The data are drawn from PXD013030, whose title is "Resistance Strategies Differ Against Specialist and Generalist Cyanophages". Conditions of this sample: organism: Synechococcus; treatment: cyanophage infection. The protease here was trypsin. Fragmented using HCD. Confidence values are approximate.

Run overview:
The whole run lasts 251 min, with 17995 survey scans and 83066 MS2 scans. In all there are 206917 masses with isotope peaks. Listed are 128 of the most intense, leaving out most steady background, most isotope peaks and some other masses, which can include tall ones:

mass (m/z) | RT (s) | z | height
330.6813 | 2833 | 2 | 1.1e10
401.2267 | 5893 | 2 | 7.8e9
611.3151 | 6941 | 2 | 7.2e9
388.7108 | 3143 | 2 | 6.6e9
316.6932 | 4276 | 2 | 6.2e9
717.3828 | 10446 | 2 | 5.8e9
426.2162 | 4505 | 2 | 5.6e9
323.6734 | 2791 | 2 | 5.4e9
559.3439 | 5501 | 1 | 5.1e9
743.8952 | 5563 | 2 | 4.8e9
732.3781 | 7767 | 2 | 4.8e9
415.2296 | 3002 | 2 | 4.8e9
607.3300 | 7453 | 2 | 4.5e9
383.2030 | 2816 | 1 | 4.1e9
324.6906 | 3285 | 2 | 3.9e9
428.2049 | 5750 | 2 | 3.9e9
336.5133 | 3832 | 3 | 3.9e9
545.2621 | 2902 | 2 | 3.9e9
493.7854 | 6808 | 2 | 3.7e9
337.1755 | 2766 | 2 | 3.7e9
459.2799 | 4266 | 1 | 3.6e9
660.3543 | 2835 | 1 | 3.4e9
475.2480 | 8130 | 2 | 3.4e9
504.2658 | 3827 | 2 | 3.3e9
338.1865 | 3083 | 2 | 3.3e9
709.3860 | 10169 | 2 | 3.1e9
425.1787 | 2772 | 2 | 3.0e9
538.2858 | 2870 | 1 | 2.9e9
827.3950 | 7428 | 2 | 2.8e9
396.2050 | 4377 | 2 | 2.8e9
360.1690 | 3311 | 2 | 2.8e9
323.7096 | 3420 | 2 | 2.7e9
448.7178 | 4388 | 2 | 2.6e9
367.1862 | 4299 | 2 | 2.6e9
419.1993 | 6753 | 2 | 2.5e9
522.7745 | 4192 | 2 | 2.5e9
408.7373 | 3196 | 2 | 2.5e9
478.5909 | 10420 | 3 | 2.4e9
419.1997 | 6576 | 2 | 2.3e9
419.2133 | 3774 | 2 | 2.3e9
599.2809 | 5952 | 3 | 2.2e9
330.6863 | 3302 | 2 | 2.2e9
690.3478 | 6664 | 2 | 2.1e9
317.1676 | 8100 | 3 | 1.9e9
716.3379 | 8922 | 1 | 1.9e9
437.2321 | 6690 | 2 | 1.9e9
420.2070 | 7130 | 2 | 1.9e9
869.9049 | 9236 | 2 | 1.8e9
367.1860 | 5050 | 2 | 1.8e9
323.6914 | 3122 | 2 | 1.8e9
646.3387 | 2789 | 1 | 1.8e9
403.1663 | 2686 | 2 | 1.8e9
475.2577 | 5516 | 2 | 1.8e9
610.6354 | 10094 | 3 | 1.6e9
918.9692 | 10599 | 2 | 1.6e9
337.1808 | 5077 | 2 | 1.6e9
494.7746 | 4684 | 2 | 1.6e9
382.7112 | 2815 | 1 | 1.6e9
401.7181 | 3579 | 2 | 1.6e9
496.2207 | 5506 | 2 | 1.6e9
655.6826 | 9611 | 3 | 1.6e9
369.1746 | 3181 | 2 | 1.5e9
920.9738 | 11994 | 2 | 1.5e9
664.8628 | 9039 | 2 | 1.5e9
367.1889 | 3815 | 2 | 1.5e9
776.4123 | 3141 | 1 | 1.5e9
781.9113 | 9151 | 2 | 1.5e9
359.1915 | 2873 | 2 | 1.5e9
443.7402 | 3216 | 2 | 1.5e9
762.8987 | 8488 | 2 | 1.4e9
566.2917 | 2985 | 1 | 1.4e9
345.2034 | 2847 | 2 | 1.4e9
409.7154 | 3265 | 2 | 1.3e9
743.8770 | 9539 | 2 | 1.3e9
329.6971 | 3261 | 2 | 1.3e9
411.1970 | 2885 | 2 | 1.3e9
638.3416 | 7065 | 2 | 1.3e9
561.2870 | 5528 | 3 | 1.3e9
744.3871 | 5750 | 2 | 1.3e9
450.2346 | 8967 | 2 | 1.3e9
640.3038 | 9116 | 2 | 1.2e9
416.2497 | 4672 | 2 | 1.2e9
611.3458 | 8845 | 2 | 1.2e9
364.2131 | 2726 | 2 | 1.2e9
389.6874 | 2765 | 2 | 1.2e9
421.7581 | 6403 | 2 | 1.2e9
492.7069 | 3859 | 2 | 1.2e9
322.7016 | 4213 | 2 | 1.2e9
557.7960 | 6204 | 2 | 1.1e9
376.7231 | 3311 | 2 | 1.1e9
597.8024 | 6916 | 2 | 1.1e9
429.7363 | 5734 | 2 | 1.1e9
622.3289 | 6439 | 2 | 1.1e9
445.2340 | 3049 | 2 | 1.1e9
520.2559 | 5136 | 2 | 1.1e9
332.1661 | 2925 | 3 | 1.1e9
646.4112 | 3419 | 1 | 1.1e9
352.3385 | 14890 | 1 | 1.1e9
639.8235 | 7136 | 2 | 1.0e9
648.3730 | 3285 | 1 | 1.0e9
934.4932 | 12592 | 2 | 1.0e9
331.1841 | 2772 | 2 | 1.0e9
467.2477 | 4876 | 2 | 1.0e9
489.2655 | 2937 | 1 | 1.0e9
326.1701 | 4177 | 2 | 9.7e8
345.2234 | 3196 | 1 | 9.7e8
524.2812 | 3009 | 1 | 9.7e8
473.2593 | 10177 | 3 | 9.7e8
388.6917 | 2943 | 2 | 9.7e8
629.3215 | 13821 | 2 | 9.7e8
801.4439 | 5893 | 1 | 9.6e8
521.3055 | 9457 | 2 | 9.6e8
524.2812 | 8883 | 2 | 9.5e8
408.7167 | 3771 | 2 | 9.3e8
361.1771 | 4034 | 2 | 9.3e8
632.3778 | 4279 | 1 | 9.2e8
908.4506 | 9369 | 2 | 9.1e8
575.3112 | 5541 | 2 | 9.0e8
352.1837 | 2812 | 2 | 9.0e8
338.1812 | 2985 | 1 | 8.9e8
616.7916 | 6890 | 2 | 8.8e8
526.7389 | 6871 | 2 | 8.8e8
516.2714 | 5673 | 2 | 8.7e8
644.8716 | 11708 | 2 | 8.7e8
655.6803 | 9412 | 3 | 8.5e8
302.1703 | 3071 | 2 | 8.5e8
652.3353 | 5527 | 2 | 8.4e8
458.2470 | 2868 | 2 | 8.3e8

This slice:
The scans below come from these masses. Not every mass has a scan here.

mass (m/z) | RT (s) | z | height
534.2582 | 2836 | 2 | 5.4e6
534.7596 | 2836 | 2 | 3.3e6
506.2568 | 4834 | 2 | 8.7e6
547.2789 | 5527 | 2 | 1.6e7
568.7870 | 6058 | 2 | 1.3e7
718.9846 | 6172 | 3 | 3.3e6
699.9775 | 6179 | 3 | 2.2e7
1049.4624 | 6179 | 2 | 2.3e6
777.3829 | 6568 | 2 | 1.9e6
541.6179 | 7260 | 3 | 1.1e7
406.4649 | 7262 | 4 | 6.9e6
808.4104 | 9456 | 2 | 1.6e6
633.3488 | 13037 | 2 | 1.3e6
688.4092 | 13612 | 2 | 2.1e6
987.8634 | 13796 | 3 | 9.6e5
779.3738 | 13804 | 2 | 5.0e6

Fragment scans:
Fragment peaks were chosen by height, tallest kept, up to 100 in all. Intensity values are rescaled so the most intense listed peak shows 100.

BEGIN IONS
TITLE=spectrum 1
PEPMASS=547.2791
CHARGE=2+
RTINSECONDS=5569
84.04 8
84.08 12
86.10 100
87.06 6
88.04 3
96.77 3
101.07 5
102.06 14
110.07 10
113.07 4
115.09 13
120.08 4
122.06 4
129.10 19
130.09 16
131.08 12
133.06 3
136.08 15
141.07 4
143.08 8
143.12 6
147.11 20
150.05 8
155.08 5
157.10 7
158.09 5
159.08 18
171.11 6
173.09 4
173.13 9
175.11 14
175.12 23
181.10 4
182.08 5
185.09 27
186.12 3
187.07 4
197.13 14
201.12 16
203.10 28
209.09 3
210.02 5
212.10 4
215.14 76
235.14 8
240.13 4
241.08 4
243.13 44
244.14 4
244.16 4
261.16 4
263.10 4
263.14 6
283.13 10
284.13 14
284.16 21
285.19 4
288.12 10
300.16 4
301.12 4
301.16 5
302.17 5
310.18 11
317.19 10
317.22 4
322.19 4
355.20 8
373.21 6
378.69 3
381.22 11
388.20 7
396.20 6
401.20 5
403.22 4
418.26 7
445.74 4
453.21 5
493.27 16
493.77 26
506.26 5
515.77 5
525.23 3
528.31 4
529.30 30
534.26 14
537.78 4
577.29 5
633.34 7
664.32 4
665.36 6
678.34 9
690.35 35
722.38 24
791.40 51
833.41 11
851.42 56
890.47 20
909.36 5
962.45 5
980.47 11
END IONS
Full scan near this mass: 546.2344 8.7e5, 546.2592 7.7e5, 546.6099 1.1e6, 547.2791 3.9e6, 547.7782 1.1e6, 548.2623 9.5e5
Peak annotations: 147.11: y1+ | 310.18: y2+ | 381.22: y3+ | 665.36: y6+ | 722.38: y7+ | 851.42: y8+ | 980.47: y9+ | 243.13: b2+ | 129.10: y1-H2O+ | 130.09: y1-NH3+ | 833.41: y8-H2O+ | 962.45: y9-H2O+ | 215.14: a2+ | 84.04: immonium E-H2O | 84.08: immonium K-NH3 | 86.10: immonium L/I | 87.06: immonium N | 102.06: immonium E | 136.08: immonium Y
Sequences that fit:
#1 LEEGGNLAYK	leaning
#2 IEEGGNLAYK	doubtful

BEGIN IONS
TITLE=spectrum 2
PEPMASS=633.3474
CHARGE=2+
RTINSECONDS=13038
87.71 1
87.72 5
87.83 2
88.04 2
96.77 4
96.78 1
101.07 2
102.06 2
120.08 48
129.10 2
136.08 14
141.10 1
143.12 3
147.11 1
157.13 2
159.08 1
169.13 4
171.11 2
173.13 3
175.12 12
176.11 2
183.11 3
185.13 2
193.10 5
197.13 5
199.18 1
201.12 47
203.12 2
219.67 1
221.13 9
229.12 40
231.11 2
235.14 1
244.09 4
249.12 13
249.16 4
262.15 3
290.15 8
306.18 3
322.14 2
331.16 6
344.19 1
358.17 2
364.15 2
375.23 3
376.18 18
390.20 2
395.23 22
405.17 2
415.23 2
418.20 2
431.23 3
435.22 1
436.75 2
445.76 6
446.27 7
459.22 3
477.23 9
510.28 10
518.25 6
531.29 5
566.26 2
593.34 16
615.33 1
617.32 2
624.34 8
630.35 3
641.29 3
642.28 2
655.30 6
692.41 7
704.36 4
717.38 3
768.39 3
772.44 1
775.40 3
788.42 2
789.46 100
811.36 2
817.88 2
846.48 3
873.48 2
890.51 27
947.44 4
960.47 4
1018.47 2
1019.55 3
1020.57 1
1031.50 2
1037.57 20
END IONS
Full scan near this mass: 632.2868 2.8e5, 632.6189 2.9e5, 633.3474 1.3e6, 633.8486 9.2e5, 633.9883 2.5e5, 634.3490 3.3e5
Peak annotations: 175.12: y1+ | 262.15: y2+ | 375.23: y3+ | 446.27: y4+ | 593.34: y5+ | 692.41: y6+ | 789.46: y7+ | 395.23: y7++ | 890.51: y8+ | 445.76: y8++ | 1037.57: y9+ | 229.12: b2+ | 376.18: b3+ | 477.23: b4+ | 873.48: y8-NH3+ | 436.75: y8-H2O++ | 510.28: y9-H2O++ | 358.17: b3-H2O+ | 459.22: b4-H2O+ | 88.04: a1+ | 201.12: a2+ | 624.34: parent-H2O++ | 157.13: int. AI-CO | 169.13: int. PV-CO | 185.13: int. AI | 197.13: int. PV | 221.13: int. FT-CO | 231.11: int. FT-H2O | 249.12: int. FT | 344.19: int. PVF | 415.23: int. PVFA | 120.08: immonium F
Sequences that fit:
#1 DLFTPVFAISR	confident

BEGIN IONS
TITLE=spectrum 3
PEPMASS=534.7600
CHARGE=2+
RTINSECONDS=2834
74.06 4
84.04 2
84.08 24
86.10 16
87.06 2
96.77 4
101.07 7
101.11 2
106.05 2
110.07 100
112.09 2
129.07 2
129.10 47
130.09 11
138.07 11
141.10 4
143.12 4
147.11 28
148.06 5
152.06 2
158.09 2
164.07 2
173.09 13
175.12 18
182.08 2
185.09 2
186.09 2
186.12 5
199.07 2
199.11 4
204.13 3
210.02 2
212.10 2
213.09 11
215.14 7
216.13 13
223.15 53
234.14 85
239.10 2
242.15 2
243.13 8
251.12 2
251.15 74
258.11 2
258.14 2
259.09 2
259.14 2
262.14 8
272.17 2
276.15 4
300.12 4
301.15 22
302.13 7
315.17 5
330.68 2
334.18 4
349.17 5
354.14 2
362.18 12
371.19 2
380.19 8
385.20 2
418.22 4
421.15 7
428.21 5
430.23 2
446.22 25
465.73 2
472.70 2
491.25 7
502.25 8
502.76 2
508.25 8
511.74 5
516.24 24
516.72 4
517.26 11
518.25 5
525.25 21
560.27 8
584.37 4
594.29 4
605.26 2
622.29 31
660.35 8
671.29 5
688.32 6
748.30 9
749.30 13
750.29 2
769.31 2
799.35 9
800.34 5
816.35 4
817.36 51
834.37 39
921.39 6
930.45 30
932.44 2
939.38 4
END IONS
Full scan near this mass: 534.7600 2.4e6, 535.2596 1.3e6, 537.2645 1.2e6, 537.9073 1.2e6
Peak annotations: 147.11: y1+ | 234.14: y2+ | 349.17: y3+ | 446.22: y4+ | 560.27: y5+ | 688.32: y6+ | 817.36: y7+ | 930.45: y8+ | 465.73: y8++ | 251.15: b2+ | 380.19: b3+ | 508.25: b4+ | 622.29: b5+ | 834.37: b7+ | 921.39: b8+ | 129.10: y1-H2O+ | 130.09: y1-NH3+ | 216.13: y2-H2O+ | 428.21: y4-H2O+ | 671.29: y6-NH3+ | 799.35: y7-H2O+ | 800.34: y7-NH3+ | 362.18: b3-H2O+ | 605.26: b5-NH3+ | 223.15: a2+ | 525.25: parent-H2O++ | 185.09: int. PD-CO | 212.10: int. NP | 213.09: int. PD | 215.14: int. LE-CO | 243.13: int. LE | 258.11: int. EQ | 300.12: int. PDS | 371.19: int. LEQ | 84.04: immonium E-H2O | 84.08: immonium K-NH3 | 86.10: immonium L/I | 87.06: immonium N | 101.07: immonium Q | 101.11: immonium K | 110.07: immonium H
Sequences that fit:
#1 HLEQNPDSK at M+1	confident

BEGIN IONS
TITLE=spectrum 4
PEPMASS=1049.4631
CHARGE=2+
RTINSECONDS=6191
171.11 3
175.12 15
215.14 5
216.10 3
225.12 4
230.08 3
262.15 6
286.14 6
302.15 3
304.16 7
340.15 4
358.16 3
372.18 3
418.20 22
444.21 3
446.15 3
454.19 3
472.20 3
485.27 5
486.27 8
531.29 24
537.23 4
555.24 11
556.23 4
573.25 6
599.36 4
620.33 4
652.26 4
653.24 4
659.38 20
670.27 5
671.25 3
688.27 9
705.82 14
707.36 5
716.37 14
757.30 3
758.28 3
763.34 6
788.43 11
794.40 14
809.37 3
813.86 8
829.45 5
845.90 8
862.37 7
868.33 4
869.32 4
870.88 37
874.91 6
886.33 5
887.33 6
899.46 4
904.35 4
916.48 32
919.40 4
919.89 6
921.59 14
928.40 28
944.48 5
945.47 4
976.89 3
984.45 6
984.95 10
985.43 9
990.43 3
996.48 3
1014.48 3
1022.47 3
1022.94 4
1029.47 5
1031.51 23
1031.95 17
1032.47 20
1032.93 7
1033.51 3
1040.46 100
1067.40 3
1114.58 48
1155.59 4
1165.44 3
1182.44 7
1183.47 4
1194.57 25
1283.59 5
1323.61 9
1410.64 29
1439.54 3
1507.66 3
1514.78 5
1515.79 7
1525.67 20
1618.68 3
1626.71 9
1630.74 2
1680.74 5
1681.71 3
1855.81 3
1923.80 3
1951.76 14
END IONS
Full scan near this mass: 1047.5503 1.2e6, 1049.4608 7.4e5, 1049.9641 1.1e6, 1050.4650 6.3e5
Peak annotations: 175.12: y1+ | 304.16: y2+ | 418.20: y3+ | 531.29: y4+ | 659.38: y5+ | 788.43: y6+ | 916.48: y7+ | 1031.51: y8+ | 1194.57: y9+ | 1323.61: y10+ | 1410.64: y11+ | 705.82: y11++ | 1525.67: y12+ | 763.34: y12++ | 1626.71: y13+ | 813.86: y13++ | 870.88: y14++ | 1855.81: y15+ | 928.40: y15++ | 984.95: y16++ | 358.16: b3+ | 472.20: b4+ | 573.25: b5+ | 688.27: b6+ | 904.35: b8+ | 1067.40: b9+ | 1182.44: b10+ | 1439.54: b12+ | 1923.80: b16+ | 899.46: y7-NH3+ | 1014.48: y8-NH3+ | 1507.66: y12-H2O+ | 862.37: y14-NH3++ | 919.40: y15-H2O++ | 919.89: y15-NH3++ | 225.12: b2-H2O+ | 340.15: b3-H2O+ | 454.19: b4-H2O+ | 555.24: b5-H2O+ | 670.27: b6-H2O+ | 671.25: b6-NH3+ | 757.30: b7-H2O+ | 758.28: b7-NH3+ | 886.33: b8-H2O+ | 887.33: b8-NH3+ | 215.14: a2+ | 1040.46: parent-H2O++ | 216.10: int. NT | 230.08: int. DN | 446.15: int. DNTD | 485.27: int. EKLN
Sequences that fit:
#1 ELDNTDSEYDQEKLNER	confident

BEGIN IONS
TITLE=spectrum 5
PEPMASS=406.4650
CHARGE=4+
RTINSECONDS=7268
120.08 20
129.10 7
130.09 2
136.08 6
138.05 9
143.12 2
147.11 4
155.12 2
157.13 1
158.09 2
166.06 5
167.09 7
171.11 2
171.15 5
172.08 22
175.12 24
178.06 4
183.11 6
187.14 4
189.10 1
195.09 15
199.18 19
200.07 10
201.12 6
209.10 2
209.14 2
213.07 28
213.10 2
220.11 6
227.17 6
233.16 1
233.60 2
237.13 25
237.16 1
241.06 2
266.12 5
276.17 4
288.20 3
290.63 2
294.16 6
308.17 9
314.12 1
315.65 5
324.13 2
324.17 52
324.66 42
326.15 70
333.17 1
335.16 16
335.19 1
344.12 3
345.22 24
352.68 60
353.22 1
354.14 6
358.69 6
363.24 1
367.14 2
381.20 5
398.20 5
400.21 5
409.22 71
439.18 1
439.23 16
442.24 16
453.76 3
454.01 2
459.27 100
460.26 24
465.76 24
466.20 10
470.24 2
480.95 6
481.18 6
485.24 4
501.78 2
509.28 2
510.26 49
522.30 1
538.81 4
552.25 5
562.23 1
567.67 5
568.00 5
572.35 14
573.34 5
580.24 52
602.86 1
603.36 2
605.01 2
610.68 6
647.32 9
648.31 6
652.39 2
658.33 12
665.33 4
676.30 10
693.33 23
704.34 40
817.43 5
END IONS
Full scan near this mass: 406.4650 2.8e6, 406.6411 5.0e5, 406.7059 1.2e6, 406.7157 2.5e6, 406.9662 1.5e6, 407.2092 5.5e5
Peak annotations: 175.12: y1+ | 276.17: y2+ | 439.23: y3+ | 510.26: y4+ | 647.32: y5+ | 324.17: y5++ | 704.34: y6+ | 352.68: y6++ | 817.43: y7+ | 409.22: y7++ | 465.76: y8++ | 522.30: y9++ | 237.13: b2+ | 294.16: b3+ | 466.20: b5+ | 233.60: b5++ | 580.24: b6+ | 290.63: b6++ | 693.33: b7+ | 158.09: y1-NH3+ | 315.65: y5-NH3++ | 400.21: y7-H2O++ | 562.23: b6-H2O+ | 676.30: b7-NH3+ | 665.33: b13-H2O++ | 209.14: a2+ | 552.25: a6+ | 143.12: int. IG-CO | 167.09: int. HG-CO | 171.11: int. IG | 195.09: int. HG | 199.18: int. LL-CO | 209.10: int. HA | 227.17: int. LL | 266.12: int. GHA | 308.17: int. IGH | 344.12: int. GN[Deamidated]GN | 367.14: int. HGN[Deamidated]G | 136.08: immonium Y
Sequences that fit:
#1 VHGN[Deamidated]GNLLIGHAYTR	fairly confident

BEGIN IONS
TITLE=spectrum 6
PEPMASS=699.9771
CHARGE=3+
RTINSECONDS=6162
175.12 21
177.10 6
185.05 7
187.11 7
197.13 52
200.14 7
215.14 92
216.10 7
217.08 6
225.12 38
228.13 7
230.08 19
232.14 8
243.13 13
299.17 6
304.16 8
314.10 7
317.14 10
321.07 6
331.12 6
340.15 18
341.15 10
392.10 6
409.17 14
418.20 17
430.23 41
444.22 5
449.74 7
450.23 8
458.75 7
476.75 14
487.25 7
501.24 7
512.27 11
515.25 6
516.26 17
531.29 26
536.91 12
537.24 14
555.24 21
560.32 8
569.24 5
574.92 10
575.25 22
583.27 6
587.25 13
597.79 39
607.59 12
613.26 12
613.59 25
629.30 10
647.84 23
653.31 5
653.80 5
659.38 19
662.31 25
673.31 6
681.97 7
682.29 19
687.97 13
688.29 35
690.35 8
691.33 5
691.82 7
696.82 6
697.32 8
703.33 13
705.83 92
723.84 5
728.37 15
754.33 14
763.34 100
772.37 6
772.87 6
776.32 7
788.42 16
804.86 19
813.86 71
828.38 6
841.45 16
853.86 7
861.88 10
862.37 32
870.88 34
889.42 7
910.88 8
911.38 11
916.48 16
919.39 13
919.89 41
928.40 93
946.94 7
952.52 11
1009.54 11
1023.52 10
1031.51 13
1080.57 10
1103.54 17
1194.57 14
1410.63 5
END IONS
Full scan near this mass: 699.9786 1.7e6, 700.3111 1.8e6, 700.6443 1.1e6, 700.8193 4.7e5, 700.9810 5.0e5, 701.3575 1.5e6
The same neutral mass as scan 4, at another charge and at about the same time. Recurring here: scan 4's y8+, y9+, y11+, y11++, y12++, y13++, y14++ and y15++.
Peak annotations: 175.12: y1+ | 304.16: y2+ | 418.20: y3+ | 531.29: y4+ | 659.38: y5+ | 788.42: y6+ | 916.48: y7+ | 458.75: y7++ | 1031.51: y8+ | 516.26: y8++ | 1194.57: y9+ | 597.79: y9++ | 662.31: y10++ | 1410.63: y11+ | 705.83: y11++ | 763.34: y12++ | 813.86: y13++ | 870.88: y14++ | 928.40: y15++ | 243.13: b2+ | 449.74: y7-H2O++ | 450.23: y7-NH3++ | 653.31: y10-H2O++ | 653.80: y10-NH3++ | 696.82: y11-H2O++ | 754.33: y12-H2O++ | 804.86: y13-H2O++ | 861.88: y14-H2O++ | 862.37: y14-NH3++ | 919.39: y15-H2O++ | 919.89: y15-NH3++ | 225.12: b2-H2O+ | 340.15: b3-H2O+ | 555.24: b5-H2O+ | 215.14: a2+ | 200.14: int. LN-CO | 216.10: int. NT | 217.08: int. TD | 228.13: int. LN | 230.08: int. DN | 331.12: int. DNT | 697.32: y11-H2O++ isotope
Sequences that fit:
#1 ELDNTDSEYDQEKLNER	confident

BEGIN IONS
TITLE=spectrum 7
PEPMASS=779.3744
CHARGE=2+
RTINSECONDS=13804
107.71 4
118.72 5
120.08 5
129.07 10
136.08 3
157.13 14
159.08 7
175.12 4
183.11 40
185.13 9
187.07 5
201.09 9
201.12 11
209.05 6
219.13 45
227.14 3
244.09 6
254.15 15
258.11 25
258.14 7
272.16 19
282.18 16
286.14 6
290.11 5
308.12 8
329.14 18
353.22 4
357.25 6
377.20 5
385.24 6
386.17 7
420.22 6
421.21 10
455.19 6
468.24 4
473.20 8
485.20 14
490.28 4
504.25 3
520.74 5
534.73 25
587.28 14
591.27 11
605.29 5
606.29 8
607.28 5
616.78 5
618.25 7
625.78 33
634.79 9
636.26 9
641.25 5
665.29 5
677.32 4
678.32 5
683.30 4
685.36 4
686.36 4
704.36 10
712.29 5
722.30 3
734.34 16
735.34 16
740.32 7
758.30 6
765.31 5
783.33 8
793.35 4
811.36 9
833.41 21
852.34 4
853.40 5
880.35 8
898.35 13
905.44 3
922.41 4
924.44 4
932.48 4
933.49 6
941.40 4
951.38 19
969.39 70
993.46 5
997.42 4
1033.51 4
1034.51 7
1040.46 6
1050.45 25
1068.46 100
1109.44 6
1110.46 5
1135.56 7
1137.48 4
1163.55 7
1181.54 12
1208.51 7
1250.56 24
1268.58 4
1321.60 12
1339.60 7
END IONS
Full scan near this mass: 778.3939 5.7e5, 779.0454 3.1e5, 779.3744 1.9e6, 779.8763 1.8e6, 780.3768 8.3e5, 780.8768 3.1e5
Peak annotations: 219.13: y2+ | 377.20: y4+ | 490.28: y5+ | 129.07: b2+ | 258.11: b3+ | 329.14: b4+ | 386.17: b5+ | 473.20: b6+ | 636.26: b7+ | 783.33: b8+ | 898.35: b9+ | 969.39: b10+ | 1068.46: b11+ | 1181.54: b12+ | 1268.58: b13+ | 1339.60: b14+ | 201.12: y2-H2O+ | 272.16: y3-H2O+ | 455.19: b6-H2O+ | 618.25: b7-H2O+ | 765.31: b8-H2O+ | 951.38: b10-H2O+ | 1050.45: b11-H2O+ | 1250.56: b13-H2O+ | 1321.60: b14-H2O+ | 941.40: a10+ | 1040.46: a11+ | 157.13: int. AI-CO | 159.08: int. SA | 185.13: int. AI | 187.07: int. GE | 201.09: int. EA | 286.14: int. DAV | 290.11: int. GSY-H2O | 308.12: int. GSY | 385.24: int. ISAI | 120.08: immonium F | 136.08: immonium Y
Sequences that fit:
#1 AGEAGSYFDAVISAIS	confident

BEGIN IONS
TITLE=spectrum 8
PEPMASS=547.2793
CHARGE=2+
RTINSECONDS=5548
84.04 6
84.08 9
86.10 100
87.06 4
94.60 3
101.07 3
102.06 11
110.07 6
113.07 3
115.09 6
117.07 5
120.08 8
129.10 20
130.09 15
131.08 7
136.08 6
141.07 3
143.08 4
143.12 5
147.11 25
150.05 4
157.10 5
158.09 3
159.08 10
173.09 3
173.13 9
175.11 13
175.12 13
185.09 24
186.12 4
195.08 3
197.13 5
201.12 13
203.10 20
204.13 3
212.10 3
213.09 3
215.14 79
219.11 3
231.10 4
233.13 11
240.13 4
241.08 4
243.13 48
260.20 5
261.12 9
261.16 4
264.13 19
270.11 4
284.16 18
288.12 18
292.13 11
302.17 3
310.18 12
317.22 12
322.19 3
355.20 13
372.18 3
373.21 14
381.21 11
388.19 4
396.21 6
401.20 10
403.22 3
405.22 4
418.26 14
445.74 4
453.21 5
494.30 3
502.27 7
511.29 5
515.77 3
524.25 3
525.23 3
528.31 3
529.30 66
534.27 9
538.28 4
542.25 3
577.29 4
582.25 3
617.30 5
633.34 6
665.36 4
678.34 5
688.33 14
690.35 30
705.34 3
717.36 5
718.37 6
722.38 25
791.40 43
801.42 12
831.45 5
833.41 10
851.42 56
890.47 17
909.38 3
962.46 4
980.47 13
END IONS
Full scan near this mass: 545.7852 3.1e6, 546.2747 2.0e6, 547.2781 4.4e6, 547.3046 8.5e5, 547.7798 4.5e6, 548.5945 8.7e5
Peak annotations: 147.11: y1+ | 310.18: y2+ | 381.21: y3+ | 494.30: y4+ | 665.36: y6+ | 722.38: y7+ | 851.42: y8+ | 980.47: y9+ | 243.13: b2+ | 372.18: b3+ | 129.10: y1-H2O+ | 130.09: y1-NH3+ | 833.41: y8-H2O+ | 962.46: y9-H2O+ | 582.25: b6-H2O+ | 215.14: a2+ | 84.04: immonium E-H2O | 84.08: immonium K-NH3 | 86.10: immonium L/I | 87.06: immonium N | 102.06: immonium E | 136.08: immonium Y
Sequences that fit:
#1 LEEGGNLAYK	leaning
#2 IEEGGNLAYK	doubtful

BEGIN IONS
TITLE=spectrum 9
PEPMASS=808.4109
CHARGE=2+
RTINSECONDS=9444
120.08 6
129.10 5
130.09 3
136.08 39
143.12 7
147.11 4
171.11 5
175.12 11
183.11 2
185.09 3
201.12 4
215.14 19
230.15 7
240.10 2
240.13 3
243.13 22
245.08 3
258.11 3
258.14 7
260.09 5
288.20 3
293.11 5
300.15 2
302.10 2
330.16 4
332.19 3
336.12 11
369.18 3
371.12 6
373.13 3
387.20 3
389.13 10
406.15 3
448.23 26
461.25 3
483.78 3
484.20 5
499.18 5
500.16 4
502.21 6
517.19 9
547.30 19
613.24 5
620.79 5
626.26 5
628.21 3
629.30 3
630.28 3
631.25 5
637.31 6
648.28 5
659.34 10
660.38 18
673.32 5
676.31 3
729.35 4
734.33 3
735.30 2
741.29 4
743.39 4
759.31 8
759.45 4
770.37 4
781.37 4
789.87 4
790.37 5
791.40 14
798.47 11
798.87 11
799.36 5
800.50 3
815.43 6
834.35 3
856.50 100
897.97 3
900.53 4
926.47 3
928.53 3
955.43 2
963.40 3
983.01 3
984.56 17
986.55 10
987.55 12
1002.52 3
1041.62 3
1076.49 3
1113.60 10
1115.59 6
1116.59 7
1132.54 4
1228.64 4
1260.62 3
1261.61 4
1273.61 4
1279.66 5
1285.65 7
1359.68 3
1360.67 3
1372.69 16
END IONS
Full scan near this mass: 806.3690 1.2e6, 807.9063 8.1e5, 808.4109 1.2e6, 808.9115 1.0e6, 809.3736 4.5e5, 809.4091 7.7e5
Peak annotations: 175.12: y1+ | 288.20: y2+ | 448.23: y3+ | 547.30: y4+ | 660.38: y5+ | 759.45: y6+ | 856.50: y7+ | 984.56: y8+ | 1113.60: y9+ | 1228.64: y10+ | 1285.65: y11+ | 1372.69: y12+ | 243.13: b2+ | 330.16: b3+ | 502.21: b5+ | 631.25: b6+ | 759.31: b7+ | 955.43: b9+ | 369.18: b4-H2O+ | 484.20: b5-H2O+ | 613.24: b6-H2O+ | 215.14: a2+ | 240.10: int. EQ-H2O | 245.08: int. DE | 258.11: int. EQ | 260.09: int. SGD | 302.10: int. GDE | 373.13: int. DEQ | 389.13: int. ESGD
Sequences that fit:
#1 LESGDEQPVLVC[Carbamidomethyl]LR at M+1	confident

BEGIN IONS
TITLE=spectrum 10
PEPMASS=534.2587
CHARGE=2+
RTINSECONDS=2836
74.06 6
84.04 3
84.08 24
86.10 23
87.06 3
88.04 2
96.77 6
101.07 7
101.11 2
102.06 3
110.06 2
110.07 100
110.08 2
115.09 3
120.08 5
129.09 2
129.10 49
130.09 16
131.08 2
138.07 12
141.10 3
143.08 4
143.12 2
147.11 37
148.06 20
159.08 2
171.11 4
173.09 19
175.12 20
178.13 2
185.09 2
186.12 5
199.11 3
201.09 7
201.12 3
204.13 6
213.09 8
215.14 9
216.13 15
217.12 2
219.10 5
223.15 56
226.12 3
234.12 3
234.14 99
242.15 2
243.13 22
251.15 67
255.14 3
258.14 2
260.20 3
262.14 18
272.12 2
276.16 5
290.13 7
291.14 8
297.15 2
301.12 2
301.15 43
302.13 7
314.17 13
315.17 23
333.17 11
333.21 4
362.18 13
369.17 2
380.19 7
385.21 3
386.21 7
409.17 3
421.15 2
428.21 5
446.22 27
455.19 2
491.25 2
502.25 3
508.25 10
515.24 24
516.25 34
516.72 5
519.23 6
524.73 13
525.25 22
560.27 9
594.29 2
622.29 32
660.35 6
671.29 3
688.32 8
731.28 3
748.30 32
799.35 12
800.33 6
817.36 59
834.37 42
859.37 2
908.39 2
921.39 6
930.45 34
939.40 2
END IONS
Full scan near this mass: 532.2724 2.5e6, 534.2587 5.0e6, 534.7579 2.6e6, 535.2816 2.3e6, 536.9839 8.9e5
Peak annotations: 147.11: y1+ | 234.14: y2+ | 446.22: y4+ | 560.27: y5+ | 688.32: y6+ | 817.36: y7+ | 930.45: y8+ | 251.15: b2+ | 380.19: b3+ | 508.25: b4+ | 622.29: b5+ | 834.37: b7+ | 129.10: y1-H2O+ | 130.09: y1-NH3+ | 216.13: y2-H2O+ | 217.12: y2-NH3+ | 428.21: y4-H2O+ | 272.12: y5-NH3++ | 799.35: y7-H2O+ | 800.33: y7-NH3+ | 362.18: b3-H2O+ | 409.17: b7-NH3++ | 223.15: a2+ | 525.25: parent-H2O++ | 185.09: int. PD-CO | 213.09: int. PD | 215.14: int. LE-CO | 243.13: int. LE | 455.19: int. QNPD | 84.04: immonium E-H2O | 84.08: immonium K-NH3 | 86.10: immonium L/I | 87.06: immonium N | 88.04: immonium D | 101.07: immonium Q | 101.11: immonium K | 102.06: immonium E | 110.07: immonium H
Sequences that fit:
#1 HLEQNPDSK	confident

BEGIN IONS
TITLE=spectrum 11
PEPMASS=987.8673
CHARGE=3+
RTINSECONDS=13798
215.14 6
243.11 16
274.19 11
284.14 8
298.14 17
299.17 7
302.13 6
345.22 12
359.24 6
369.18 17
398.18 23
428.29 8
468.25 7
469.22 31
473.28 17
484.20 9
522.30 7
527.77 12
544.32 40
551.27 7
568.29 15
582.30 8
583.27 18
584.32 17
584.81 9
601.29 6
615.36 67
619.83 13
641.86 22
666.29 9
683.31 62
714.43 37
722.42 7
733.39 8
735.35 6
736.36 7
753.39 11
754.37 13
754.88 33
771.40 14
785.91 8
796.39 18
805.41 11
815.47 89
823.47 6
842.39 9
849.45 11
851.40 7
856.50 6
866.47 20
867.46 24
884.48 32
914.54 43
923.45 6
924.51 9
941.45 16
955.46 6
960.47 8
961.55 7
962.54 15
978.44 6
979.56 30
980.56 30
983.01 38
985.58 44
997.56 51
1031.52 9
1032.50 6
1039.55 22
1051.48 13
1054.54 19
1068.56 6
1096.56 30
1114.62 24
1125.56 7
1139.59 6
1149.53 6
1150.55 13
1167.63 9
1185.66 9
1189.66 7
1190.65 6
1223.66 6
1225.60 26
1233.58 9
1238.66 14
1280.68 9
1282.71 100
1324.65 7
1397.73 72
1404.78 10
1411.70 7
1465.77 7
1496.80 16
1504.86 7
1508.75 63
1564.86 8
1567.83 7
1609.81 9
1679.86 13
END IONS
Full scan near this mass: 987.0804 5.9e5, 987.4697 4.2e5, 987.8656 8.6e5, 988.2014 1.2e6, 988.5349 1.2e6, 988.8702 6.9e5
Peak annotations: 274.19: y2+ | 345.22: y3+ | 473.28: y4+ | 544.32: y5+ | 615.36: y6+ | 714.43: y7+ | 815.47: y8+ | 914.54: y9+ | 985.58: y10+ | 1114.62: y11+ | 1185.66: y12+ | 1282.71: y13+ | 641.86: y13++ | 1397.73: y14+ | 1496.80: y15+ | 1567.83: y16+ | 983.01: y19++ | 1039.55: y20++ | 243.11: b2+ | 601.29: b6+ | 771.40: b8+ | 884.48: b9+ | 997.56: b10+ | 1465.77: b14+ | 1564.86: b15+ | 1679.86: b16+ | 1167.63: y12-H2O+ | 584.32: y12-H2O++ | 584.81: y12-NH3++ | 583.27: b6-H2O+ | 753.39: b8-H2O+ | 754.37: b8-NH3+ | 866.47: b9-H2O+ | 867.46: b9-NH3+ | 979.56: b10-H2O+ | 298.14: int. PAE | 299.17: int. QAV | 369.18: int. PAEA | 398.18: int. PWN | 468.25: int. PAEAV | 469.22: int. PWNA | 568.29: int. PWNAV | 683.31: int. PWNAVD | 980.56: b10-H2O+ isotope
Sequences that fit:
#1 NQTGSIGLLLPWNAVDPAEAVTVAAQAVR	confident

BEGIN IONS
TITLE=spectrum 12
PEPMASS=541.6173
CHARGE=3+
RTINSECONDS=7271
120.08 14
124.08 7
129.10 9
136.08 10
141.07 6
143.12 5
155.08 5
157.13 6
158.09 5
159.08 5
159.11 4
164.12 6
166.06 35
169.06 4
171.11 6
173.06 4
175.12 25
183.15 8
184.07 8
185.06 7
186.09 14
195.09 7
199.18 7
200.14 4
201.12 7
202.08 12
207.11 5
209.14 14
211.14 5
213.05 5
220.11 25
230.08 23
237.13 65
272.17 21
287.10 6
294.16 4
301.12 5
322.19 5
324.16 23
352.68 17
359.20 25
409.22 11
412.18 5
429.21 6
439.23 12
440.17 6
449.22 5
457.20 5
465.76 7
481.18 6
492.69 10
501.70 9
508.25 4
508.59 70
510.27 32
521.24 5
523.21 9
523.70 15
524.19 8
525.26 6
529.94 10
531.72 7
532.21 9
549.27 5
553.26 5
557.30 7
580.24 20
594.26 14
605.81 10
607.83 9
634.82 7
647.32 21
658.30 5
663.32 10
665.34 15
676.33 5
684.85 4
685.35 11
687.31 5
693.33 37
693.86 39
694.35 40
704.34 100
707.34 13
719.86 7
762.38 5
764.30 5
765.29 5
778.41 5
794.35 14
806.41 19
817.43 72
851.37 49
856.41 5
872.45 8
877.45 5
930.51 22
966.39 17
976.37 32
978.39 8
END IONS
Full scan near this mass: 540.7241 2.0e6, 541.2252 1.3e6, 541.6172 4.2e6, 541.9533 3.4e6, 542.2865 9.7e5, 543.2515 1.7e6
The same neutral mass as scan 5, at another charge and at about the same time. Recurring here: that scan's y4+, y5+, y5++, y6+, y6++, y7+, y7++ and y8++.
Peak annotations: 175.12: y1+ | 439.23: y3+ | 510.27: y4+ | 647.32: y5+ | 324.16: y5++ | 704.34: y6+ | 352.68: y6++ | 817.43: y7+ | 409.22: y7++ | 930.51: y8+ | 465.76: y8++ | 607.83: y11++ | 665.34: y12++ | 693.86: y13++ | 762.38: y14++ | 508.59: y14+++ | 237.13: b2+ | 294.16: b3+ | 580.24: b6+ | 693.33: b7+ | 806.41: b8+ | 158.09: y1-NH3+ | 687.31: y6-NH3+ | 684.85: y13-H2O++ | 685.35: y13-NH3++ | 209.14: a2+ | 778.41: a8+ | 143.12: int. IG-CO | 171.11: int. IG | 173.06: int. GN[Deamidated] | 195.09: int. HG | 230.08: int. GN[Deamidated]G | 287.10: int. N[Deamidated]GN | 136.08: immonium Y | 694.35: y13++ isotope
Sequences that fit:
#1 VHGN[Deamidated]GNLLIGHAYTR	fairly confident

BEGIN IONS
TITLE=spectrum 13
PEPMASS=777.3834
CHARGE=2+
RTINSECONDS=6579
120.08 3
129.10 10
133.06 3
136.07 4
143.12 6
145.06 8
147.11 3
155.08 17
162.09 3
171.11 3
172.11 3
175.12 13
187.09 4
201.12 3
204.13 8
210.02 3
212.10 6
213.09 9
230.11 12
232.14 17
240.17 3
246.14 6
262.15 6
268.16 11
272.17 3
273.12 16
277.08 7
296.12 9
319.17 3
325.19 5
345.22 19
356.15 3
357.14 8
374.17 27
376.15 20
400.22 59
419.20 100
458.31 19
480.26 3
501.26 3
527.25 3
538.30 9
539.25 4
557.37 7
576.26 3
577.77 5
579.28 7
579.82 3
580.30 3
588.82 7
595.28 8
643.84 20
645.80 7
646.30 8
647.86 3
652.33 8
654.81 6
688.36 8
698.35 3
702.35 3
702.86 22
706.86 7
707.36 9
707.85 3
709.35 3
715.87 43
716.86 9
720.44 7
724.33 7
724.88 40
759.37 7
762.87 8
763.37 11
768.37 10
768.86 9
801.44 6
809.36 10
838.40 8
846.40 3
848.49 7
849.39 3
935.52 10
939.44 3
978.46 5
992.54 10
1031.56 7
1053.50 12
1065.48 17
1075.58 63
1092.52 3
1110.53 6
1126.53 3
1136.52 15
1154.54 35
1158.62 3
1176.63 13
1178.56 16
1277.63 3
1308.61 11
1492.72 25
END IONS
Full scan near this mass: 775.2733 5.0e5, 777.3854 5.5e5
Peak annotations: 133.06: y2+ | 246.14: y3+ | 400.22: y5+ | 501.26: y6+ | 698.35: y15++ | 230.11: b3+ | 539.25: b6+ | 652.33: b7+ | 838.40: b9+ | 939.44: b10+ | 1053.50: b11+ | 527.25: b11++ | 1154.54: b12+ | 577.77: b12++ | 1308.61: b14+ | 654.81: b14++ | 212.10: b3-H2O+ | 1136.52: b12-H2O+ | 645.80: b14-H2O++ | 646.30: b14-NH3++ | 702.35: b15-H2O++ | 768.37: parent-H2O++ | 768.86: parent-NH3++ | 268.16: int. PGL | 325.19: int. PGLG
Sequences that fit:
#1 ASATAHIGETNTPGLGG	confident

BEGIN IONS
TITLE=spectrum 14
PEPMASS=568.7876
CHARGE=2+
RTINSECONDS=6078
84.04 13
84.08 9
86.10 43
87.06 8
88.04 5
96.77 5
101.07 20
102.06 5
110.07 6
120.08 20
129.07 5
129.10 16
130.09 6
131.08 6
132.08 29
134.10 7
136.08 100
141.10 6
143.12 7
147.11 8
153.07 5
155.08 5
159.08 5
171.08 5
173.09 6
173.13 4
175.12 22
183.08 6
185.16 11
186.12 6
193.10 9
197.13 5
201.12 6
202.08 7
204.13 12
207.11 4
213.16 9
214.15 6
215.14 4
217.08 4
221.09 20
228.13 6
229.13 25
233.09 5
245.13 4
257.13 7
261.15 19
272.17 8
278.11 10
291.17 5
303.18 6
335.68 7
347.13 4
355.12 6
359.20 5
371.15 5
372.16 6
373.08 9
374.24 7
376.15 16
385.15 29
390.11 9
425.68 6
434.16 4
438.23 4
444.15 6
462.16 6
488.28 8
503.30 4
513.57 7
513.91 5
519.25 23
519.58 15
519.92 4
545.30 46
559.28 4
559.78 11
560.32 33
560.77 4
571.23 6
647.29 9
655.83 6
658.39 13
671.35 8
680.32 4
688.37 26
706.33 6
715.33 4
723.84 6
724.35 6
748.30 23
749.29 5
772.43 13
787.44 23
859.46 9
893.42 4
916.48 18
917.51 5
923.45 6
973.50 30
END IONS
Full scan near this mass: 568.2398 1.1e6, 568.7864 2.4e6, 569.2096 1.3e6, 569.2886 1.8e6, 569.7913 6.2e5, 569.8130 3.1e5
Peak annotations: 147.11: y1+ | 204.13: y2+ | 261.15: y3+ | 374.24: y4+ | 488.28: y5+ | 545.30: y6+ | 658.39: y7+ | 772.43: y8+ | 859.46: y9+ | 916.48: y10+ | 973.50: y11+ | 221.09: b2+ | 278.11: b3+ | 129.10: y1-H2O+ | 130.09: y1-NH3+ | 186.12: y2-H2O+ | 347.13: b4-H2O+ | 462.16: b5-NH3+ | 193.10: a2+ | 559.78: parent-H2O++ | 202.08: int. GGS | 228.13: int. LGG | 84.08: immonium K-NH3 | 86.10: immonium L/I | 87.06: immonium N | 136.08: immonium Y
Sequences that fit:
#1 YGGSNLGNLGGK	confident

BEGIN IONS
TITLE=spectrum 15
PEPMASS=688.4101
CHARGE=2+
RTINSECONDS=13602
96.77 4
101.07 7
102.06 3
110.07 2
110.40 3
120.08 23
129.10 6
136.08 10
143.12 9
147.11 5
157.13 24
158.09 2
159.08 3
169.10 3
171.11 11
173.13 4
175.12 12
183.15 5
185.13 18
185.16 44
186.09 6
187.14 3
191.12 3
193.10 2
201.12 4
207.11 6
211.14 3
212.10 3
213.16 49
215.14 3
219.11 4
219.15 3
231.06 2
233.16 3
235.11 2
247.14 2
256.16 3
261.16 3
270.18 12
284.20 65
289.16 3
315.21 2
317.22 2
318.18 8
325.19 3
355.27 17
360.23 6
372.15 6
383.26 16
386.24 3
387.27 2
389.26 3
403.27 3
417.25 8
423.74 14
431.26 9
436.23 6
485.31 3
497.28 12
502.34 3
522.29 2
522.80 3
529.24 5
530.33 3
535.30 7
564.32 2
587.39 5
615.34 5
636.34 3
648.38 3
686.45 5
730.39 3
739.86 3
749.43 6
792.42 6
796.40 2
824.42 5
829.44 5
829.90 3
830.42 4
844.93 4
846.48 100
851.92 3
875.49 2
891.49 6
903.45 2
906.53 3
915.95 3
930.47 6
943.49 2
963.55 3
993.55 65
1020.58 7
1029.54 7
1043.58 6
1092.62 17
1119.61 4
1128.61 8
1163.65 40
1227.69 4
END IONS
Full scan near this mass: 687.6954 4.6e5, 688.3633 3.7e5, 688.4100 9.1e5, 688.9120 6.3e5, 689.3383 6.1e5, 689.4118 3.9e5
Peak annotations: 175.12: y1+ | 289.16: y3+ | 436.23: y4+ | 535.30: y5+ | 648.38: y6+ | 749.43: y7+ | 846.48: y8+ | 423.74: y8++ | 993.55: y9+ | 497.28: y9++ | 1092.62: y10+ | 1163.65: y11+ | 213.16: b2+ | 284.20: b3+ | 383.26: b4+ | 530.33: b5+ | 158.09: y1-NH3+ | 185.16: a2+ | 355.27: a4+ | 502.34: a5+ | 143.12: int. VA-CO | 171.11: int. VA | 187.14: int. TL-CO | 215.14: int. TL | 219.15: int. VF-CO | 247.14: int. VF | 270.18: int. VAV | 318.18: int. AVF | 360.23: int. LVF | 417.25: int. VAVF | 615.34: int. PTLVFG | 120.08: immonium F
Sequences that fit:
#1 IVAVFPTLVFGGR	confident

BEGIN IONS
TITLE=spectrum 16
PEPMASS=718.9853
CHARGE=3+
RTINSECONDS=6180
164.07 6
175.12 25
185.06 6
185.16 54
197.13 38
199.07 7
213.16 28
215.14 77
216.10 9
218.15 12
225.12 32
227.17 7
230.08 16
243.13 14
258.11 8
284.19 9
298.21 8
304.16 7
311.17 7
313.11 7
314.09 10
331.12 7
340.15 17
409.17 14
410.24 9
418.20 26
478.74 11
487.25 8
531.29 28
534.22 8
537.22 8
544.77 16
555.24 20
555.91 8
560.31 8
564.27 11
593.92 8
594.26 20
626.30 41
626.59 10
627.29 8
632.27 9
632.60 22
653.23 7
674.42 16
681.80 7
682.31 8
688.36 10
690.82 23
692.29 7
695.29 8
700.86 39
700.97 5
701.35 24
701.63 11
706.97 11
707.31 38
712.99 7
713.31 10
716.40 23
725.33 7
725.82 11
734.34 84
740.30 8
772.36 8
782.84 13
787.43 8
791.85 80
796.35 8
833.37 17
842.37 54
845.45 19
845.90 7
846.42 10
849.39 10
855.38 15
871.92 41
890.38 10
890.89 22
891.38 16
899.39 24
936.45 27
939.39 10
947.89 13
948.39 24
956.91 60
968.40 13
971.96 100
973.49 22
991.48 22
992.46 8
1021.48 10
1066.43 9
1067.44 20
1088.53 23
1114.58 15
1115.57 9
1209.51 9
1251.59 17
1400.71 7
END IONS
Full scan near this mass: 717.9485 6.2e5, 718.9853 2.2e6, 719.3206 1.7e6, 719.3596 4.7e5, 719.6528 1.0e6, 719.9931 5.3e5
Relative to scan 4, this peptide measures about 57.02 Da heavier. The peaks in common include that scan's y1+, y2+, y3+ and y4+. Moved by the same mass, divided by the ion's charge: scan 4's y5+ to 716.40, y6+ to 845.45, y8+ to 1088.53, y9+ to 1251.59, y11++ to 734.34.
Peak annotations: 175.12: y1+ | 304.16: y2+ | 418.20: y3+ | 531.29: y4+ | 716.40: y5+ | 845.45: y6+ | 487.25: y7++ | 1088.53: y8+ | 544.77: y8++ | 1251.59: y9+ | 626.30: y9++ | 690.82: y10++ | 734.34: y11++ | 791.85: y12++ | 842.37: y13++ | 899.39: y14++ | 956.91: y15++ | 243.13: b2+ | 478.74: y7-NH3++ | 682.31: y10-NH3++ | 725.33: y11-H2O++ | 725.82: y11-NH3++ | 782.84: y12-H2O++ | 833.37: y13-H2O++ | 890.38: y14-H2O++ | 890.89: y14-NH3++ | 947.89: y15-H2O++ | 948.39: y15-NH3++ | 225.12: b2-H2O+ | 340.15: b3-H2O+ | 555.24: b5-H2O+ | 215.14: a2+ | 713.31: parent-NH3+++ | 216.10: int. NT | 230.08: int. DN | 258.11: int. QE | 313.11: int. DNT-H2O | 331.12: int. DNT
Sequences that fit:
#1 ELDNTDSEYDQEK[Carbamidomethyl]LNER	fairly confident

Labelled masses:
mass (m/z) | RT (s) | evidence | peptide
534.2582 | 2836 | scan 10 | HLEQNPDSK
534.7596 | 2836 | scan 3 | HLEQNPDSK at M+1
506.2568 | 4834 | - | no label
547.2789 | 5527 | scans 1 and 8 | LEEGGNLAYK (I or L uncertain)
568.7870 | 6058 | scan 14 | YGGSNLGNLGGK
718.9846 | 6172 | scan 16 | ELDNTDSEYDQEK[Carbamidomethyl]LNER
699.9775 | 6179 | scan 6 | ELDNTDSEYDQEKLNER
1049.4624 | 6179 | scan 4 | ELDNTDSEYDQEKLNER
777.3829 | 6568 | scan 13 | ASATAHIGETNTPGLGG
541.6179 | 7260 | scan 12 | VHGN[Deamidated]GNLLIGHAYTR
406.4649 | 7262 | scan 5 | VHGN[Deamidated]GNLLIGHAYTR
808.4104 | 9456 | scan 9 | LESGDEQPVLVC[Carbamidomethyl]LR at M+1
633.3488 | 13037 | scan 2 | DLFTPVFAISR
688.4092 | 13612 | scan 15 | IVAVFPTLVFGGR
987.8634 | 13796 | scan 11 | NQTGSIGLLLPWNAVDPAEAVTVAAQAVR
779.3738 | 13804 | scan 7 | AGEAGSYFDAVISAIS